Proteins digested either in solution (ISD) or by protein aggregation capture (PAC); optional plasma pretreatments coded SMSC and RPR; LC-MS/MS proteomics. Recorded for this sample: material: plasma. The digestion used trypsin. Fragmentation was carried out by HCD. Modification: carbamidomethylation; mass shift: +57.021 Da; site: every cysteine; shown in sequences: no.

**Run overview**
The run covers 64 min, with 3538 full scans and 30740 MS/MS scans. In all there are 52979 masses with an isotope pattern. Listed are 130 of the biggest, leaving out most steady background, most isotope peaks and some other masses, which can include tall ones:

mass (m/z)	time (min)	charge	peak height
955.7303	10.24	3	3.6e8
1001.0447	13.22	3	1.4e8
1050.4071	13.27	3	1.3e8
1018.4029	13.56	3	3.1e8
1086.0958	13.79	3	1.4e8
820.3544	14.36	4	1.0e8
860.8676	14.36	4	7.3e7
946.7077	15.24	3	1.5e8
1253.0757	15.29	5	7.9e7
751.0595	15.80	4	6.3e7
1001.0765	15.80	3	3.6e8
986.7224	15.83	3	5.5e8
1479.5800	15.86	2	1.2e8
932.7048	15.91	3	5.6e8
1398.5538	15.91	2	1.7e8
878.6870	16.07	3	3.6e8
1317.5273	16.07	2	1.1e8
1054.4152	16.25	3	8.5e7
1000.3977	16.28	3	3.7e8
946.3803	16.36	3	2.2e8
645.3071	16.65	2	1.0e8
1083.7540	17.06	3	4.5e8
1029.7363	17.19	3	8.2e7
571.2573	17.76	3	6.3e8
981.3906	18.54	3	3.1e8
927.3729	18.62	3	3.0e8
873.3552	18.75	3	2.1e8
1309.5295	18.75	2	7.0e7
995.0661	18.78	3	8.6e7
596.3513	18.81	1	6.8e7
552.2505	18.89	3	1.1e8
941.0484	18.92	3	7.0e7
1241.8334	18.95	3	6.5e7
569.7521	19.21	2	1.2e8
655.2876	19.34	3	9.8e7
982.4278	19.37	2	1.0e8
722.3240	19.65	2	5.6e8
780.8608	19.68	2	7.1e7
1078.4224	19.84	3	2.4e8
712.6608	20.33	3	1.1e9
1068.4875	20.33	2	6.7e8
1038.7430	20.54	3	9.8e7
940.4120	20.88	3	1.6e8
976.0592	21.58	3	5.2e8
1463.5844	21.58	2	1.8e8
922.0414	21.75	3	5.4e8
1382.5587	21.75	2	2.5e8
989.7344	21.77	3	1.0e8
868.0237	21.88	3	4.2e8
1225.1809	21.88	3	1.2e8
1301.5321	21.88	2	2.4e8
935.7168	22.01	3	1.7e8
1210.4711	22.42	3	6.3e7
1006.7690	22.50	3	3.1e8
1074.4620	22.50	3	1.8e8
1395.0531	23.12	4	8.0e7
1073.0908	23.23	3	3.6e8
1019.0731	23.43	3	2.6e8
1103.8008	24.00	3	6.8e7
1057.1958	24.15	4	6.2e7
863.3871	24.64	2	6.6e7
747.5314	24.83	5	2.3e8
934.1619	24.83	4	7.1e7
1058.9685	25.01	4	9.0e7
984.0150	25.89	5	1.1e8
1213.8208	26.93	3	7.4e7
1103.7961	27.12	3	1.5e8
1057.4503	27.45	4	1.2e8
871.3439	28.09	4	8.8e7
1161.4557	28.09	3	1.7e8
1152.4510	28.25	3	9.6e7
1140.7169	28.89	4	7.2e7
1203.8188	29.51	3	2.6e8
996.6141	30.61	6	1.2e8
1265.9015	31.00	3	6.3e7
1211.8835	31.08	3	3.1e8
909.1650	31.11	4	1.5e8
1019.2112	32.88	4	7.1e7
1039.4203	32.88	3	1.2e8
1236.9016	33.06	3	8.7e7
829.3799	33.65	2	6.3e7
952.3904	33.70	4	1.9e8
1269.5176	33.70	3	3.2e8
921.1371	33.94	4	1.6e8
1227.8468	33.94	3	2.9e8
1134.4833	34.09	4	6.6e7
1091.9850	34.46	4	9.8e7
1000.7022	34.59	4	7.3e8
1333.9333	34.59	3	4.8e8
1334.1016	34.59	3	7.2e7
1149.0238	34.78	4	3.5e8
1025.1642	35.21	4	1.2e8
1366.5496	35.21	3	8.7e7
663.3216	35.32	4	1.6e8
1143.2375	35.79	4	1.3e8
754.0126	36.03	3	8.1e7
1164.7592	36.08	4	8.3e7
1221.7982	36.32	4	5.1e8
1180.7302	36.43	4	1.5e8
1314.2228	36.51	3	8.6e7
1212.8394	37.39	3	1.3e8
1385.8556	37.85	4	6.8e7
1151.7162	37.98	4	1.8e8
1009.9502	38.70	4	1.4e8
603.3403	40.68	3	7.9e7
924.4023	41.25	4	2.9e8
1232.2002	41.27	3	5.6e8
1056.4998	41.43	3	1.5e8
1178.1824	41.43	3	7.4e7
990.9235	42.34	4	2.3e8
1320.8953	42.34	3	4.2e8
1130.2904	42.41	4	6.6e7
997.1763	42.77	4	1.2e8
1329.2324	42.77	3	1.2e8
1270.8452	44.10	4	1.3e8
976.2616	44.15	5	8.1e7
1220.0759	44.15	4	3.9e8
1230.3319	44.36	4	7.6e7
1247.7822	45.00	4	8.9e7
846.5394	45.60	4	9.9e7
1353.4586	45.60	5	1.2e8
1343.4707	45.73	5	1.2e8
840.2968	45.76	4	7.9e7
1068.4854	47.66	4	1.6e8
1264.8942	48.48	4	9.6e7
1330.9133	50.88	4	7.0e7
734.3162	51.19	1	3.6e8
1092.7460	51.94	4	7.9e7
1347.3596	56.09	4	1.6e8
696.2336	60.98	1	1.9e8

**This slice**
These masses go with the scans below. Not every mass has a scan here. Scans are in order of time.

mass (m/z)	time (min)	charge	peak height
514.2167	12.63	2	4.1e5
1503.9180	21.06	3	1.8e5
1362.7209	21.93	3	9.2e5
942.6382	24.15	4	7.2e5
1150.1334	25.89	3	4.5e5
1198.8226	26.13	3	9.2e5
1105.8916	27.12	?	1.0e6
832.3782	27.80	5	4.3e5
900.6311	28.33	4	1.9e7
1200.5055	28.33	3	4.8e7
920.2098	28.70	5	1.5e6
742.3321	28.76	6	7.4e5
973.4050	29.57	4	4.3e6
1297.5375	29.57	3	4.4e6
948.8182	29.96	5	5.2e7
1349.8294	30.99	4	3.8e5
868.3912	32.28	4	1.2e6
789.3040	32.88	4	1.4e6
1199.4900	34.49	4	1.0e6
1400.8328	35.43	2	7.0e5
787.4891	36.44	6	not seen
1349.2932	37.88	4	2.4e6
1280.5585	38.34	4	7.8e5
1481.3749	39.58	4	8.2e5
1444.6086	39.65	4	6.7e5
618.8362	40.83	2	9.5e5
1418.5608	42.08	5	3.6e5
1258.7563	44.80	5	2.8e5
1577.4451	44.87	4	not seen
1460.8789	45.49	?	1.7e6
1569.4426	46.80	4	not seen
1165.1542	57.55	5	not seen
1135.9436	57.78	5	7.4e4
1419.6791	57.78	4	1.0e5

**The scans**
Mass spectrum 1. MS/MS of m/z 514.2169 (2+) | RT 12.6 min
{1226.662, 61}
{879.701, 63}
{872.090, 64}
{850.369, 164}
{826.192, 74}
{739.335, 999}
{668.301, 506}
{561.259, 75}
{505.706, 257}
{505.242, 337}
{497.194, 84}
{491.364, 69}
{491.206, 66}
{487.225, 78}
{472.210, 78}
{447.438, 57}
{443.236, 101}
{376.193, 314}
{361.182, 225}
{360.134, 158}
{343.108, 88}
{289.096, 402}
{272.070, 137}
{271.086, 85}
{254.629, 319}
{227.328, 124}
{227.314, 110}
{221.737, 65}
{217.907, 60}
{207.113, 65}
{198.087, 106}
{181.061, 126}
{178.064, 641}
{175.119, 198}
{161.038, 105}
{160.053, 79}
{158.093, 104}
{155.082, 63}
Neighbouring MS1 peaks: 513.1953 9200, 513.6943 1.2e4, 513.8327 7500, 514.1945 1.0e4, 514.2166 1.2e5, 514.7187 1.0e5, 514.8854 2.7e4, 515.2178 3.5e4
Fragment annotation: 158.093 = y1-NH3+, 175.119 = y1+, 271.086 = b2-H2O+, 272.070 = b2-NH3+, 289.096 = b2+, 343.108 = b3-NH3+, 360.134 = b3+, 376.193 = y3+, 487.225 = y4-H2O+, 505.242 = y4+, 505.706 = parent-NH3++, 668.301 = y5+, 739.335 = y6+, 850.369 = y7-NH3+
Possible identities:
* CQAYESNR (secure)

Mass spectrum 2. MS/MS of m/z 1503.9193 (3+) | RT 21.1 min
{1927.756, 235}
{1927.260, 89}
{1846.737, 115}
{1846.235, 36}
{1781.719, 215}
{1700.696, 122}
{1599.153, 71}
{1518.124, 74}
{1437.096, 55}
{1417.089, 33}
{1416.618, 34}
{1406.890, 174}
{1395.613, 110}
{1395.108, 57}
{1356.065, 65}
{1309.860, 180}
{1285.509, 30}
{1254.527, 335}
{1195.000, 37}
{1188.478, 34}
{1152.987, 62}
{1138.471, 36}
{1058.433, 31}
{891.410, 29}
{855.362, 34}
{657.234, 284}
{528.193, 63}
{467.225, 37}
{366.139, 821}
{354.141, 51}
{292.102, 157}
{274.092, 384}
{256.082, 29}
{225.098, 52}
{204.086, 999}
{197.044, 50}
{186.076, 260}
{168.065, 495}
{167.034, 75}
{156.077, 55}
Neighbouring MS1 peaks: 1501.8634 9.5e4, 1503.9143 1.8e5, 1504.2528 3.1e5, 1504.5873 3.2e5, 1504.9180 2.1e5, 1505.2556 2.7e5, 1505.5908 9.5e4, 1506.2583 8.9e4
Fragment annotation: 156.077 = y1+, 168.065 = HexNAc-2H2O, 186.076 = HexNAc-H2O, 204.086 = HexNAc, 225.098 = b2+, 274.092 = NeuAc-H2O, 292.102 = NeuAc, 354.141 = b3+, 366.139 = HexHexNAc, 467.225 = b4+, 528.193 = Hex2HexNAc, 657.234 = HexHexNAcNeuAc, 855.362 = y9+, 891.410 = b7+, 1138.471 = b9+, 1152.987 = Y0++, 1254.527 = Y1++, 1356.065 = Y2++, 1437.096 = Y3++, 1518.124 = Y4++, 1599.153 = Y5++
Possible identities:
* SHEIWTHSCPQSPGN[Glycan:HexNAc4Hex5NeuAc2]GTDASH (probable)

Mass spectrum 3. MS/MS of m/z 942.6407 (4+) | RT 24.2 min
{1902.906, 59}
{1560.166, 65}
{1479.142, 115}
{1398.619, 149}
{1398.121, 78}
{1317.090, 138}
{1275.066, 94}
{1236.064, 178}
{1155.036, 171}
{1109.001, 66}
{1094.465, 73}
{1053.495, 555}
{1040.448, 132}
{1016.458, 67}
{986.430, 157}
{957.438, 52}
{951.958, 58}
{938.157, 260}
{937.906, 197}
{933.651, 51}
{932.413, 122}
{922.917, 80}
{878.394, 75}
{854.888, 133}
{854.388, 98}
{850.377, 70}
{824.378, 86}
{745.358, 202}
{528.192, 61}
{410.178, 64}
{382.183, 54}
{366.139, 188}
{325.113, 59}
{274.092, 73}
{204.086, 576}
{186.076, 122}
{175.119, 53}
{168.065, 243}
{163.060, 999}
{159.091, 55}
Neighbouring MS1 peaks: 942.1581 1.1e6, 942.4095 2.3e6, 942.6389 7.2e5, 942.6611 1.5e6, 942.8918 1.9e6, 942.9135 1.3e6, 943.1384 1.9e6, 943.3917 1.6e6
Fragment annotation: nothing assigned
Possible identities: unassigned

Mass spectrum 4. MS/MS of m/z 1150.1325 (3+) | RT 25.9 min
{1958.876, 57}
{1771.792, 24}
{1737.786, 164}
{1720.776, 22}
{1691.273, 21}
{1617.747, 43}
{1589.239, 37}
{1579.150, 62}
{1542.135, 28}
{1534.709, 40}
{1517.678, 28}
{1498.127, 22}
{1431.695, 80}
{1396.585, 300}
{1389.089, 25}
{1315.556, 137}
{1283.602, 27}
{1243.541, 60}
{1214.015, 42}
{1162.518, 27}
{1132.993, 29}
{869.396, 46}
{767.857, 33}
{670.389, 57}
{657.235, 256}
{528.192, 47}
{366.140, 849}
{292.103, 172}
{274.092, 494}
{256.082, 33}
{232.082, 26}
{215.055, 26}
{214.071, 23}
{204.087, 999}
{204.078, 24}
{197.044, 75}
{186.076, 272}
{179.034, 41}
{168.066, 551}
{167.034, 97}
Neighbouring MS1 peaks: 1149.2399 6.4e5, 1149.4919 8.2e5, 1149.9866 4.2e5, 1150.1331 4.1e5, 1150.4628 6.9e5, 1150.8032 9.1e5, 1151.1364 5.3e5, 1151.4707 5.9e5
Fragment annotation: nothing assigned
Possible identities: unidentified

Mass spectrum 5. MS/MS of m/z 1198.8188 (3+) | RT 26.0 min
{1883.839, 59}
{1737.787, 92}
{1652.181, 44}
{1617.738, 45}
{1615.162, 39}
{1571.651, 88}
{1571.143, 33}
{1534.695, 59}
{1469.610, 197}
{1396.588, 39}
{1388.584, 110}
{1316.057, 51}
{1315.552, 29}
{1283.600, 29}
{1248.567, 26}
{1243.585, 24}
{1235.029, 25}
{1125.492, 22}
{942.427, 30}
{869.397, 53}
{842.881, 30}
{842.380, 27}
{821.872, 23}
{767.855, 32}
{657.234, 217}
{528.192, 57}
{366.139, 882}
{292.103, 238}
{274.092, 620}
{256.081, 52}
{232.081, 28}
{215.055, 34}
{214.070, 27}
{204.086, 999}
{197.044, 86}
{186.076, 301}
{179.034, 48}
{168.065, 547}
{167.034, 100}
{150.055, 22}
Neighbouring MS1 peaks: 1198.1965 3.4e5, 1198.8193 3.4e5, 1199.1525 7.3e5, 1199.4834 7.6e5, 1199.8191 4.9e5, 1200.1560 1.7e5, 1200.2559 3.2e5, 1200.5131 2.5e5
Fragment annotation: nothing assigned
Possible identities: unknown

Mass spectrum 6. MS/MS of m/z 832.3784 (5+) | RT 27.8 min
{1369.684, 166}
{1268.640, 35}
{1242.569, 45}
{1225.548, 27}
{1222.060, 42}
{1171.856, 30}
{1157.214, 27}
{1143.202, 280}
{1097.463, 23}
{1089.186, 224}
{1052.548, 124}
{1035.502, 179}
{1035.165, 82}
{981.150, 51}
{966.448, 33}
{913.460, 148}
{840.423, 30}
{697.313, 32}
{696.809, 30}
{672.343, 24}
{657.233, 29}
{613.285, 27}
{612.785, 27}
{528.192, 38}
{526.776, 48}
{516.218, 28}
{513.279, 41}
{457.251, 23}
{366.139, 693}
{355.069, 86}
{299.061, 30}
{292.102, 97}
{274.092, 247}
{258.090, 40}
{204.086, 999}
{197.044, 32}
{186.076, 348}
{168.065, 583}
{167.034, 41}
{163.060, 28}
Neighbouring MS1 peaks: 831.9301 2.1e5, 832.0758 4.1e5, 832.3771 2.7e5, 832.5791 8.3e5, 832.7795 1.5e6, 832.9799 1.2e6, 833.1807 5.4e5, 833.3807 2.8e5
Fragment annotation: nothing assigned
Possible identities: no peptide assigned

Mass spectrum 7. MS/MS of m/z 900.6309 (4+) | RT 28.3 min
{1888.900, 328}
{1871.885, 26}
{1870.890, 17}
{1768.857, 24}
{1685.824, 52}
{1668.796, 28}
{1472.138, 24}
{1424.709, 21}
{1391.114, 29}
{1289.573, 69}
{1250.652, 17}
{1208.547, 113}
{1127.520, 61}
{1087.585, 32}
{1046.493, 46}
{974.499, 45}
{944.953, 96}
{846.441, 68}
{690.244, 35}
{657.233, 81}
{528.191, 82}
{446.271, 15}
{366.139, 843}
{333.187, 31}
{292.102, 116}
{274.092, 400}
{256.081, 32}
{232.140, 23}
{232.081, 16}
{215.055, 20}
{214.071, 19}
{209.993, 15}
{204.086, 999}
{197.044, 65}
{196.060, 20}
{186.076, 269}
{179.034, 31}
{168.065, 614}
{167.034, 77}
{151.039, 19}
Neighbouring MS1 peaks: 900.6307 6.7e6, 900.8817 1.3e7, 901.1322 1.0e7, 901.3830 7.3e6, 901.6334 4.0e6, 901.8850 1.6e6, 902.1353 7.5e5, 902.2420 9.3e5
Fragment annotation: 168.065 = HexNAc-2H2O, 186.076 = HexNAc-H2O, 204.086 = HexNAc, 232.140 = y2+, 274.092 = NeuAc-H2O, 292.102 = NeuAc, 333.187 = y3+, 366.139 = HexHexNAc, 446.271 = y4+, 528.191 = Hex2HexNAc, 657.233 = HexHexNAcNeuAc, 846.441 = y8+, 944.953 = Y1++, 974.499 = y9+, 1046.493 = Y2++, 1087.585 = y10+, 1127.520 = Y3++, 1208.547 = Y4++, 1250.652 = y11+, 1289.573 = Y5++, 1424.709 = y13+, 1685.824 = Y0+, 1888.900 = Y1+
Possible identities:
* FN[Glycan:HexNAc4Hex5NeuAc1]SSYLQGTNQITGR (probable)

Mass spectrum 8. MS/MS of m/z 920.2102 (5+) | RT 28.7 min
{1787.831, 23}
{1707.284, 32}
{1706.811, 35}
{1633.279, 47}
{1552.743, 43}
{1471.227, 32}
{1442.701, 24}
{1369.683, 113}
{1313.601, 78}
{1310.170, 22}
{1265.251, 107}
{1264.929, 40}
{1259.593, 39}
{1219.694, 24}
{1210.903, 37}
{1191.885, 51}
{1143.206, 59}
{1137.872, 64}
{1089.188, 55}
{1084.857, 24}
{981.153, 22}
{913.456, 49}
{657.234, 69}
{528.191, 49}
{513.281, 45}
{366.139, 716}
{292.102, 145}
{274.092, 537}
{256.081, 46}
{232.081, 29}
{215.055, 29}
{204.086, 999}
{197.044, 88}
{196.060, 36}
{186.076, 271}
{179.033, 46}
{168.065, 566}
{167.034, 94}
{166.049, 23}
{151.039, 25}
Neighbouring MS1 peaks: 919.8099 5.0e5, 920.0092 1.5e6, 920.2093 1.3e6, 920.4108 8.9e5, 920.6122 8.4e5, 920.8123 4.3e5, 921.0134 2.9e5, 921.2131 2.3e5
Fragment annotation: nothing assigned
Possible identities: unknown

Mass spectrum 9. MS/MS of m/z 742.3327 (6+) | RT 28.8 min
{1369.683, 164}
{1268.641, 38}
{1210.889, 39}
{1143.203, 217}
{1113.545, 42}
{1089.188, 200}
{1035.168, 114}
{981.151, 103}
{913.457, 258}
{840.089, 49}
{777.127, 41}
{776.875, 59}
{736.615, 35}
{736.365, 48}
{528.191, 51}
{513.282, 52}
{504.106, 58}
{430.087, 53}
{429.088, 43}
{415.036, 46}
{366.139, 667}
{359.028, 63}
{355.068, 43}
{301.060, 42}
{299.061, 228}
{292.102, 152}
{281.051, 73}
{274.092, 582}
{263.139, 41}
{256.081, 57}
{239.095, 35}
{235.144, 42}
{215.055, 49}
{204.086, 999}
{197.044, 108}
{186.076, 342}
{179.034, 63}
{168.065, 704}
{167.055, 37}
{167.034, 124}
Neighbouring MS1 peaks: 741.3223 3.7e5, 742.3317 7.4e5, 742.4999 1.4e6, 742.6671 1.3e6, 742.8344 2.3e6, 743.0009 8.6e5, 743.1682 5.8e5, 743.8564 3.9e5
Fragment annotation: nothing assigned
Possible identities: none found

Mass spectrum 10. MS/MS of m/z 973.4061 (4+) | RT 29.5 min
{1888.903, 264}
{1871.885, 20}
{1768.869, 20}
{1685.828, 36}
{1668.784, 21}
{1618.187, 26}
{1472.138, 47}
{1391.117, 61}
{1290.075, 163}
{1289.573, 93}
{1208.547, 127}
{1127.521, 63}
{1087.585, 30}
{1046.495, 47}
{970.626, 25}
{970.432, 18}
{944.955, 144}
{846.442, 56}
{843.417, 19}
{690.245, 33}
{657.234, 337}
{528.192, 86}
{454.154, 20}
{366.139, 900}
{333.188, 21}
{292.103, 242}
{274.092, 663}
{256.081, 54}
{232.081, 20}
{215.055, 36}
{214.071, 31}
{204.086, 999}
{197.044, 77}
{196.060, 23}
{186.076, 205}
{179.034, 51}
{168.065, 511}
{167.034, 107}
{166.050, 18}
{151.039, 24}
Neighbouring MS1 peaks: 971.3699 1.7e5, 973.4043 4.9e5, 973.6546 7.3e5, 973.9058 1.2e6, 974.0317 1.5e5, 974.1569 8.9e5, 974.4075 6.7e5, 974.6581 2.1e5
Fragment annotation: 168.065 = HexNAc-2H2O, 186.076 = HexNAc-H2O, 204.086 = HexNAc, 274.092 = NeuAc-H2O, 292.103 = NeuAc, 333.188 = y3+, 366.139 = HexHexNAc, 528.192 = Hex2HexNAc, 657.234 = HexHexNAcNeuAc, 843.417 = Y0++, 846.442 = y8+, 944.955 = Y1++, 1046.495 = Y2++, 1087.585 = y10+, 1127.521 = Y3++, 1208.547 = Y4++, 1289.573 = Y5++, 1290.075 = Y5++ M+1, 1685.828 = Y0+, 1888.903 = Y1+
Possible identities:
* FN[Glycan:HexNAc4Hex5NeuAc2]SSYLQGTNQITGR (probable)

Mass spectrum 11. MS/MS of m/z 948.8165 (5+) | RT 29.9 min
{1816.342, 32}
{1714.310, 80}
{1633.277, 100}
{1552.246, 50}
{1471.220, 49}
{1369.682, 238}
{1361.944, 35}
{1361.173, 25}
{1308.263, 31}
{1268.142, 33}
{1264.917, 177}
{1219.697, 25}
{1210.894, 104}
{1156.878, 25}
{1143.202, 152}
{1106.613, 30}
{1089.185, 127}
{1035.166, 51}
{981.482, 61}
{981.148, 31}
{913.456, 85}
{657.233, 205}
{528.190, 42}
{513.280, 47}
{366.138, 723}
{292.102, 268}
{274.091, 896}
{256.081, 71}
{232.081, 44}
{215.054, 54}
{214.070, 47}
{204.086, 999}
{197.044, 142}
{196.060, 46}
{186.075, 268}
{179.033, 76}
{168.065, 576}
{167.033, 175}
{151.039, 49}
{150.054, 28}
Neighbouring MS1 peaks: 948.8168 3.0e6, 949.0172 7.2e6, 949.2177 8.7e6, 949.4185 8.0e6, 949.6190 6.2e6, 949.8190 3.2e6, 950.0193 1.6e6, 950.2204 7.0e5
Fragment annotation: nothing assigned
Possible identities: unknown

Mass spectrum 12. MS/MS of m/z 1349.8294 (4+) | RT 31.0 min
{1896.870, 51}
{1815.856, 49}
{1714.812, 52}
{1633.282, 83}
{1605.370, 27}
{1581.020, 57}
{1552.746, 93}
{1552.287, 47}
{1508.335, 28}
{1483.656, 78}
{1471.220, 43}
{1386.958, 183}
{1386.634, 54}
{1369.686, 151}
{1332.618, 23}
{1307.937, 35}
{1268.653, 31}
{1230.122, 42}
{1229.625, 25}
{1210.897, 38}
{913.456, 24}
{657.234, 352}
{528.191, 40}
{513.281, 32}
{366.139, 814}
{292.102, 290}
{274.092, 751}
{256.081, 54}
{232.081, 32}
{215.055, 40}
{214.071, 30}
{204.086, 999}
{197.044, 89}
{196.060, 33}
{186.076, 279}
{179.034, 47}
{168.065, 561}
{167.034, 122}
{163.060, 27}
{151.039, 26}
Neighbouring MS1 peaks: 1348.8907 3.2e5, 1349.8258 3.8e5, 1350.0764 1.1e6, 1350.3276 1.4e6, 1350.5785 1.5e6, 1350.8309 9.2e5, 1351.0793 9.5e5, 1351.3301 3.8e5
Fragment annotation: nothing assigned
Possible identities: unassigned

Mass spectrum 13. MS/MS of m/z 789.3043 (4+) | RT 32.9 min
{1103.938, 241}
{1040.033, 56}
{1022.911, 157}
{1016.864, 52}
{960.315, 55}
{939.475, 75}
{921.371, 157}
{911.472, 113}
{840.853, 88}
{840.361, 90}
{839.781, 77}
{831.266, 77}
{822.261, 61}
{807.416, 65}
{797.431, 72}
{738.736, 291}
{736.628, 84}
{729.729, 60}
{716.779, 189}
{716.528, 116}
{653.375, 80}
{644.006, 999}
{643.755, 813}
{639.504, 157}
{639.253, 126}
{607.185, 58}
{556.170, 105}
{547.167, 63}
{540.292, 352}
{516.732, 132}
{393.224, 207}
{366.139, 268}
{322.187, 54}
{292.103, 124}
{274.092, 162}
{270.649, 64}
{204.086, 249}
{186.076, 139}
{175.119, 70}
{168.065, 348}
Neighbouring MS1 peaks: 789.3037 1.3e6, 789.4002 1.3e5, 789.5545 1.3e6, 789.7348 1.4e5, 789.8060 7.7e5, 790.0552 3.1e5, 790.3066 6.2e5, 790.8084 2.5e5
Fragment annotation: nothing assigned
Possible identities: no peptide assigned

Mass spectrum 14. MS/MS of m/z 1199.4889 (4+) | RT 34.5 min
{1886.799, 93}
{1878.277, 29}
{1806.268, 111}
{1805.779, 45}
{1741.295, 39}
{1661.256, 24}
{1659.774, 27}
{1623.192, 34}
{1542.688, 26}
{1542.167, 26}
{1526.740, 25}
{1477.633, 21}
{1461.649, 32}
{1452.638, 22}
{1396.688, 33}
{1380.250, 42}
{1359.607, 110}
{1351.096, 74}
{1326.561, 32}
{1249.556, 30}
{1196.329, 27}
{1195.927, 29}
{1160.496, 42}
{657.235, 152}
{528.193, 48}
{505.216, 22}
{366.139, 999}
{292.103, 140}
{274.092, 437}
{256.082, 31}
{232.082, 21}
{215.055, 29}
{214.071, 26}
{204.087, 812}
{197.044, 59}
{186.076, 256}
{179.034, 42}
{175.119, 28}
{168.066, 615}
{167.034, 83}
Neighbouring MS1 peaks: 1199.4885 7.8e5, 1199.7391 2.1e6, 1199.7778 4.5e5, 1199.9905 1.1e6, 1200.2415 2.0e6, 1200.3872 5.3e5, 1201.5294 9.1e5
Fragment annotation: nothing assigned
Possible identities: none found

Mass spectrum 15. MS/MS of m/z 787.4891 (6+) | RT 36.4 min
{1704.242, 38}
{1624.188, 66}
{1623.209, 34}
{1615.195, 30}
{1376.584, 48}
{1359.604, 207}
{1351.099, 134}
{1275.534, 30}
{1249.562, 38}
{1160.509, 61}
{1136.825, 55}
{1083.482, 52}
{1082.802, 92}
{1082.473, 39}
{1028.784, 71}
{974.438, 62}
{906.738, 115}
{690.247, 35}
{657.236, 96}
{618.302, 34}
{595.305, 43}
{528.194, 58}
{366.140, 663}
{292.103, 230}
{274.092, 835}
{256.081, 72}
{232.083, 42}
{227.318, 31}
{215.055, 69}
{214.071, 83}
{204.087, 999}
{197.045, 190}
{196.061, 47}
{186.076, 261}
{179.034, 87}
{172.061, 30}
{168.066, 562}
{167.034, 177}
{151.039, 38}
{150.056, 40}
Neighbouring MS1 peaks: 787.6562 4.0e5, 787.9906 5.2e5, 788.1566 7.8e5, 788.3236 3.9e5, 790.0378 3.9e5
Fragment annotation: 168.066 = HexNAc-2H2O, 186.076 = HexNAc-H2O, 204.087 = HexNAc, 274.092 = NeuAc-H2O, 292.103 = NeuAc, 366.140 = HexHexNAc, 528.194 = Hex2HexNAc, 595.305 = y4+, 618.302 = b5-NH3+, 657.236 = HexHexNAcNeuAc, 906.738 = Y1+++, 974.438 = Y2+++, 1082.473 = Y4+++, 1082.802 = Y4+++ M+1, 1160.509 = y9+, 1275.534 = y10+, 1359.604 = Y1++, 1376.584 = y11+, 1623.209 = Y4++, 1704.242 = Y5++
Possible identities:
* QQQHLFGSNVTDCSGNFCLFR + an N-glycan of composition HexNAc4Hex5NeuAc2 (+2204.772 Da) (site open) (probable)

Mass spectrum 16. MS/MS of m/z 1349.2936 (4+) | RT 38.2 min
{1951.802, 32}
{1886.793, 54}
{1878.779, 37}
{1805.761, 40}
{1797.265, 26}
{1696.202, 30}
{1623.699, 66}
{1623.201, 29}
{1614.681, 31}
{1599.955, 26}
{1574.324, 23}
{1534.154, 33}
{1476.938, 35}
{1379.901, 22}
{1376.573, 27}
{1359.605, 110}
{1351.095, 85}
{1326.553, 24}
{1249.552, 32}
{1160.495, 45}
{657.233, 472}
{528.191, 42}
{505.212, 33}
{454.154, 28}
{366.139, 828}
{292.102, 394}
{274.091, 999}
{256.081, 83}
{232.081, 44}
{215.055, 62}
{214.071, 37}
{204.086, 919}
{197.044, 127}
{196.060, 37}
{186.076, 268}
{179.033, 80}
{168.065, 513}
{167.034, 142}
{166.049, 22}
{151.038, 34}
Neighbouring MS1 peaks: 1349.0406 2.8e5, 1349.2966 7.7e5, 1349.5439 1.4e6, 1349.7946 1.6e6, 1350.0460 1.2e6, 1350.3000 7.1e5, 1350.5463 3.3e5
Fragment annotation: nothing assigned
Possible identities: no peptide assigned

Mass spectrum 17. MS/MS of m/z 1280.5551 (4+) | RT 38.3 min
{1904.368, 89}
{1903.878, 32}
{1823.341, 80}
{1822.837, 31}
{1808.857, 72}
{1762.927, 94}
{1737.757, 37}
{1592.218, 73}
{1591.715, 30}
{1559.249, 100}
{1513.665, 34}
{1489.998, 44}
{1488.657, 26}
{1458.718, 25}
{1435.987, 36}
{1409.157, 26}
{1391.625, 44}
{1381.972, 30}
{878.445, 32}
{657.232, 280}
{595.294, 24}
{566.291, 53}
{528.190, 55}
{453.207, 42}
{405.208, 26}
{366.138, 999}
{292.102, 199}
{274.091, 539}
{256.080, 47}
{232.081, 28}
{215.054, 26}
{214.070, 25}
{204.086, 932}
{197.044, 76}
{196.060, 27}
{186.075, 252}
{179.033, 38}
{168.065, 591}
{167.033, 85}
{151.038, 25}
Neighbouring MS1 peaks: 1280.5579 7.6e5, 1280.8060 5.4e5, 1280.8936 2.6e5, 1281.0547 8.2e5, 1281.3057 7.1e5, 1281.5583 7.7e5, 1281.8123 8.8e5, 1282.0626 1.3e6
Fragment annotation: nothing assigned
Possible identities: not identified

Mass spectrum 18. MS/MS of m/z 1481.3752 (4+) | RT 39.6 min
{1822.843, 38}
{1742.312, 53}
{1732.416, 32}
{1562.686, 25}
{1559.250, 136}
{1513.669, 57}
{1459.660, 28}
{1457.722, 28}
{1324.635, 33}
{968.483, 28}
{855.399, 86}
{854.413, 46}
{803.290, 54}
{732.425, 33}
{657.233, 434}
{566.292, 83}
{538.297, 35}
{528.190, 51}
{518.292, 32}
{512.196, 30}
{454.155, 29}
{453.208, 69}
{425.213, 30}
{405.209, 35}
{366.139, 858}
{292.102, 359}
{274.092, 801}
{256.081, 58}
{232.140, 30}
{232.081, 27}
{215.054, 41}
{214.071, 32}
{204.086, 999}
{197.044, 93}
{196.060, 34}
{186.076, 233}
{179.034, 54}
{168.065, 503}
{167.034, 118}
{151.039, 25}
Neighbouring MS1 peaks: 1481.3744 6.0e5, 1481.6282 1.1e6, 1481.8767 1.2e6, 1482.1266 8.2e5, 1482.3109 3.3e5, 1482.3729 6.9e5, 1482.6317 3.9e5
Fragment annotation: nothing assigned
Possible identities: unassigned

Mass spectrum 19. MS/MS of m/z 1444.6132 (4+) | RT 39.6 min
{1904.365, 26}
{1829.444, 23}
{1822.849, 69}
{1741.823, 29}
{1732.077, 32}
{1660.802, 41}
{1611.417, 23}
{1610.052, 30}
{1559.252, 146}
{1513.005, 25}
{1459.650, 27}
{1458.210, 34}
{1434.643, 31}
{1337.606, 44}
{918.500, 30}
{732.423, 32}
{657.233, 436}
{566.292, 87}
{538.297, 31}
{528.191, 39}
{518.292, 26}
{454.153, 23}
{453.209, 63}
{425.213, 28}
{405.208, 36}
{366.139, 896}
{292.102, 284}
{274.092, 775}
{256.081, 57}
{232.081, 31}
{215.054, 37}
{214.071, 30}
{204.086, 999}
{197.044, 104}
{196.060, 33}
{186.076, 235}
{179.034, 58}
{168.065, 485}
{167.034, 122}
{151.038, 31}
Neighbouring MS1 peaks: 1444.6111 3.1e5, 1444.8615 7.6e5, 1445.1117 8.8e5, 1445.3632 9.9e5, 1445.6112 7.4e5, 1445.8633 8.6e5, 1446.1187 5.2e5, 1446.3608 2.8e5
Fragment annotation: 168.065 = HexNAc-2H2O, 186.076 = HexNAc-H2O, 204.086 = HexNAc, 274.092 = NeuAc-H2O, 292.102 = NeuAc, 366.139 = HexHexNAc, 405.208 = y4+, 425.213 = a4+, 453.209 = b4+, 518.292 = y5+, 528.191 = Hex2HexNAc, 538.297 = a5+, 566.292 = b5+, 657.233 = HexHexNAcNeuAc, 732.423 = y7+, 918.500 = y8+, 1559.252 = Y1++, 1660.802 = Y2++, 1741.823 = Y3++, 1822.849 = Y4++
Possible identities:
* VSEHIPVYQQEENQTDVWTLLNGSK, carrying an N-glycan of composition HexNAc5Hex6NeuAc3 (+2861.000 Da) at an undetermined site (probable)

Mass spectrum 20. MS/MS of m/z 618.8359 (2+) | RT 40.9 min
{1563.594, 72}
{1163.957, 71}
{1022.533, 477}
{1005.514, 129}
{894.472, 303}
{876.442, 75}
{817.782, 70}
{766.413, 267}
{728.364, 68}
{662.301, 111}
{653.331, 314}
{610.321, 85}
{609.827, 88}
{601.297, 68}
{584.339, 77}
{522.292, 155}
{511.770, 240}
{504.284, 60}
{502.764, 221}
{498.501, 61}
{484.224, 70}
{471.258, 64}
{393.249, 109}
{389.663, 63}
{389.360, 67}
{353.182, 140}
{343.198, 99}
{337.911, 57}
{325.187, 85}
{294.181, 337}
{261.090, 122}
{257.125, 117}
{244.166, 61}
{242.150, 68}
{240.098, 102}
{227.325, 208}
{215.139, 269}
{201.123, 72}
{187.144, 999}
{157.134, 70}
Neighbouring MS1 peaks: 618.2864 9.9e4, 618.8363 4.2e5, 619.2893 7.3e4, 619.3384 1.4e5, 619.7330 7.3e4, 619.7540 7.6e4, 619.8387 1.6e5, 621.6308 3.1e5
Fragment annotation: 187.144 = a2+, 215.139 = b2+, 242.150 = int. LQ, 257.125 = int. QQ, 261.090 = int. ME, 294.181 = y2+, 325.187 = b3-H2O+, 343.198 = b3+, 393.249 = y3+, 471.258 = b4+, 502.764 = y8-H2O++, 504.284 = y4-H2O+, 511.770 = y8++, 522.292 = y4+, 584.339 = b5+, 609.827 = parent-H2O++, 610.321 = parent-NH3++, 653.331 = y5+, 766.413 = y6+, 894.472 = y7+, 1005.514 = y8-NH3+, 1022.533 = y8+
Possible identities:
* TLQQLMEVFK (secure)

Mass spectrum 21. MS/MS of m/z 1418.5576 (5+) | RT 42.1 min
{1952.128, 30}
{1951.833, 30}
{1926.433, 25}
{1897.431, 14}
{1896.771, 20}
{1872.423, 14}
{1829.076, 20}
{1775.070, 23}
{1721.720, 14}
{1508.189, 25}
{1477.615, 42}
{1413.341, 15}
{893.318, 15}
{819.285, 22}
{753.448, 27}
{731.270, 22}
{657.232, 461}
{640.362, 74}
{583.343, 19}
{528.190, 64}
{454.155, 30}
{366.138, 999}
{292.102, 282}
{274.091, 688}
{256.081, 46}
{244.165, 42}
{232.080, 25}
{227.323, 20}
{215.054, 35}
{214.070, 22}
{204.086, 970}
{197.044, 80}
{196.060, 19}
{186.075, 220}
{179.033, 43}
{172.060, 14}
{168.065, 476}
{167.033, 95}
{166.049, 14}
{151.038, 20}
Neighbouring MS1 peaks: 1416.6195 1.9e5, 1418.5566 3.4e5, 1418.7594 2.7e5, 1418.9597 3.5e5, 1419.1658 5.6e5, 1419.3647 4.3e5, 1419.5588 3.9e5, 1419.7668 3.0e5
Fragment annotation: nothing assigned
Possible identities: no peptide assigned

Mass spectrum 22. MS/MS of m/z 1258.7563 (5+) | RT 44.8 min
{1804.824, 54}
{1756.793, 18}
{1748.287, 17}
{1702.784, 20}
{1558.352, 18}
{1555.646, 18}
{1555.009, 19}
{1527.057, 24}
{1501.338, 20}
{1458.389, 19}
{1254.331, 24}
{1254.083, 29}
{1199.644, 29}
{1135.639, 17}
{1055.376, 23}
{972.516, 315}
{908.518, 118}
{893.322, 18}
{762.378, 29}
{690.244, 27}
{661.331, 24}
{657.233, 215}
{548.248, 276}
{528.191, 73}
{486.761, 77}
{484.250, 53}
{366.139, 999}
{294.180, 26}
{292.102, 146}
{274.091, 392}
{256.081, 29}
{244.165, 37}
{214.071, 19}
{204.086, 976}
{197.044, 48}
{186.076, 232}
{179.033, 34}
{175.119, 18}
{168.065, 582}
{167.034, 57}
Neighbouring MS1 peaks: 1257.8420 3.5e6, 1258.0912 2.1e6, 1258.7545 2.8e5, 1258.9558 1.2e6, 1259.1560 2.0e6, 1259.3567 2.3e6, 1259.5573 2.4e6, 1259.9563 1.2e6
Fragment annotation: nothing assigned
Possible identities: unknown

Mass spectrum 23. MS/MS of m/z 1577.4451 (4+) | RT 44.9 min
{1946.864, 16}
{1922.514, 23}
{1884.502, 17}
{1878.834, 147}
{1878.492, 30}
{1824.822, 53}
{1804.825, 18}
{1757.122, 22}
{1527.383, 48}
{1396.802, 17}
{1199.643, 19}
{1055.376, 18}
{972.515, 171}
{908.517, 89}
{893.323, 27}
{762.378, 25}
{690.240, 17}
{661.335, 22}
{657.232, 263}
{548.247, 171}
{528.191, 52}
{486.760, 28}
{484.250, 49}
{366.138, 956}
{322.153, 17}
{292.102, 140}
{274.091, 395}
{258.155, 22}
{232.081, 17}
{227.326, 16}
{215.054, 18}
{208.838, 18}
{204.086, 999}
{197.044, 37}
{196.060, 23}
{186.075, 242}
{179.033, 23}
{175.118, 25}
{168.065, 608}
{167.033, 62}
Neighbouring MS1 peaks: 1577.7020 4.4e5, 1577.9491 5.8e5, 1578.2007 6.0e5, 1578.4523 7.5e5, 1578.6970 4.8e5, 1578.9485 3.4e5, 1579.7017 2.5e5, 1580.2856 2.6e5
Fragment annotation: nothing assigned
Possible identities: unidentified

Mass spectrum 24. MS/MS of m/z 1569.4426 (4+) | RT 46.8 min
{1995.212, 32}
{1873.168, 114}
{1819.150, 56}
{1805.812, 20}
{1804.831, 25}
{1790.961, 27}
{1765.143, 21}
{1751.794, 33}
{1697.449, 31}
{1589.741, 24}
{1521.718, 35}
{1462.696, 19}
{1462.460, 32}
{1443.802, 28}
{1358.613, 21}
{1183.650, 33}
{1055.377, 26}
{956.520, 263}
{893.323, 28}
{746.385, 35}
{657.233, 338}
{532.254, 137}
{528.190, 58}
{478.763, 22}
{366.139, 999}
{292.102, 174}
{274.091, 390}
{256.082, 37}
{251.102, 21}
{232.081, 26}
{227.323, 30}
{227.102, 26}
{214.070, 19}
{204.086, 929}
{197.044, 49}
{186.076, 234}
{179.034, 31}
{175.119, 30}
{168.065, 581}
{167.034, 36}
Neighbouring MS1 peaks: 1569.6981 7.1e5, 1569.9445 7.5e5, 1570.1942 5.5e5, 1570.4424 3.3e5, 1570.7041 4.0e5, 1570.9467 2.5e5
Fragment annotation: nothing assigned
Possible identities: unassigned

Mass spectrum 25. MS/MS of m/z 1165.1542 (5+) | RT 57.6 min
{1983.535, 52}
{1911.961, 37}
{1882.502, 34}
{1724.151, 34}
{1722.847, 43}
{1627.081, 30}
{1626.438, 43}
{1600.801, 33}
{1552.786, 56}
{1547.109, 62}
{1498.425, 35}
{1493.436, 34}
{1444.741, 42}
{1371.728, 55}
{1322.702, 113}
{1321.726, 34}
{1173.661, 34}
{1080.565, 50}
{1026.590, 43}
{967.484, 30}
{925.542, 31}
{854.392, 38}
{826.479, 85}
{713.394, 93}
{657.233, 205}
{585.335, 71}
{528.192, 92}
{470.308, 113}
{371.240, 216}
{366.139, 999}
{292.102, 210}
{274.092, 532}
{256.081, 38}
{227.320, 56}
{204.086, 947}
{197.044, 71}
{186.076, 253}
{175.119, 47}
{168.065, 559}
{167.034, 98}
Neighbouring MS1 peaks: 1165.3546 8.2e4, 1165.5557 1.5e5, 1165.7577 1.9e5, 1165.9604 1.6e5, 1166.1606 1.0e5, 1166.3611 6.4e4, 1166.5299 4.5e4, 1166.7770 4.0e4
Fragment annotation: nothing assigned
Possible identities: no confident match

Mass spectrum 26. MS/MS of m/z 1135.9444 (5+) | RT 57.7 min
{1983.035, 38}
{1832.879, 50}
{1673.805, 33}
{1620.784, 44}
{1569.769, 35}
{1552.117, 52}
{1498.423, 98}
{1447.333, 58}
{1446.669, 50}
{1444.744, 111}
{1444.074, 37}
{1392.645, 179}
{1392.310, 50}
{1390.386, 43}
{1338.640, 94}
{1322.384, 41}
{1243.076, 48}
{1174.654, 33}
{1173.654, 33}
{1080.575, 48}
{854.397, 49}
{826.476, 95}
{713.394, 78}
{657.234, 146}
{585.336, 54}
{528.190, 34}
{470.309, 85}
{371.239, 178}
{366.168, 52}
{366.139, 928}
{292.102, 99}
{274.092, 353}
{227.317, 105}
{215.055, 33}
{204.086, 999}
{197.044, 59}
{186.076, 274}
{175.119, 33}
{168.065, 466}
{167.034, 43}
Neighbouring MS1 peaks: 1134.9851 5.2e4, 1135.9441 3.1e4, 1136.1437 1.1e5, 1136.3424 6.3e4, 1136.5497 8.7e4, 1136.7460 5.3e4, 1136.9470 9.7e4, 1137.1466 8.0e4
Fragment annotation: 168.065 = HexNAc-2H2O, 175.119 = y1+, 186.076 = HexNAc-H2O, 204.086 = HexNAc, 274.092 = NeuAc-H2O, 292.102 = NeuAc, 366.139 = HexHexNAc, 371.239 = y3+, 470.309 = y4+, 528.190 = Hex2HexNAc, 585.336 = y5+, 657.234 = HexHexNAcNeuAc, 713.394 = y6+, 826.476 = y7+, 854.397 = b8+, 1080.575 = b10+, 1173.654 = y10+, 1174.654 = y10+ M+1, 1444.074 = Y3+++, 1552.117 = Y5+++, 1983.035 = Y1++
Possible identities:
* TEVSSNHVLIYLDKVSN[Glycan:HexNAc4Hex5NeuAc1]QTLSLFFTVLQDVPVR (probable)

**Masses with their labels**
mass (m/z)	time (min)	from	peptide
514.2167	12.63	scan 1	CQAYESNR
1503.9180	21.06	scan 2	SHEIWTHSCPQSPGN[Glycan:HexNAc4Hex5NeuAc2]GTDASH
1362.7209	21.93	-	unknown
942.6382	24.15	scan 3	unknown
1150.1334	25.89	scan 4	unknown
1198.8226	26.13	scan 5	unknown
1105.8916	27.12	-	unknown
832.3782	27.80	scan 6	unknown
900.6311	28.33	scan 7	FN[Glycan:HexNAc4Hex5NeuAc1]SSYLQGTNQITGR
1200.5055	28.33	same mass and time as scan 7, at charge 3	FN[Glycan:HexNAc4Hex5NeuAc1]SSYLQGTNQITGR
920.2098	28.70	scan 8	unknown
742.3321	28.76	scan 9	unknown
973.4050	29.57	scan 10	FN[Glycan:HexNAc4Hex5NeuAc2]SSYLQGTNQITGR
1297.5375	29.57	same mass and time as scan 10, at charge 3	FN[Glycan:HexNAc4Hex5NeuAc2]SSYLQGTNQITGR
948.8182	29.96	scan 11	unknown
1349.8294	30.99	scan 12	unknown
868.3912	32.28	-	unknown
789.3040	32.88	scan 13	unknown
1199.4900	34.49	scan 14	unknown
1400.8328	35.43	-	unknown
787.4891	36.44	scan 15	QQQHLFGSNVTDCSGNFCLFR plus an N-glycan of composition HexNAc4Hex5NeuAc2 (+2204.772 Da), site not determined
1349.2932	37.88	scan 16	unknown
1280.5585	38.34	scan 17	unknown
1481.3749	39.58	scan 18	unknown
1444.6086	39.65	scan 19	VSEHIPVYQQEENQTDVWTLLNGSK, carrying an N-glycan of composition HexNAc5Hex6NeuAc3 (+2861.000 Da) at an undetermined site
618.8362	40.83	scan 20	TLQQLMEVFK
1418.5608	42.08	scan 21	unknown
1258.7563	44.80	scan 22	unknown
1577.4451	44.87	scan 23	unknown
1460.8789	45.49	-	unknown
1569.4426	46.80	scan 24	unknown
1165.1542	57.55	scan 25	unknown
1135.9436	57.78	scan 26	TEVSSNHVLIYLDKVSN[Glycan:HexNAc4Hex5NeuAc1]QTLSLFFTVLQDVPVR
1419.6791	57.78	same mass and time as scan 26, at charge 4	TEVSSNHVLIYLDKVSN[Glycan:HexNAc4Hex5NeuAc1]QTLSLFFTVLQDVPVR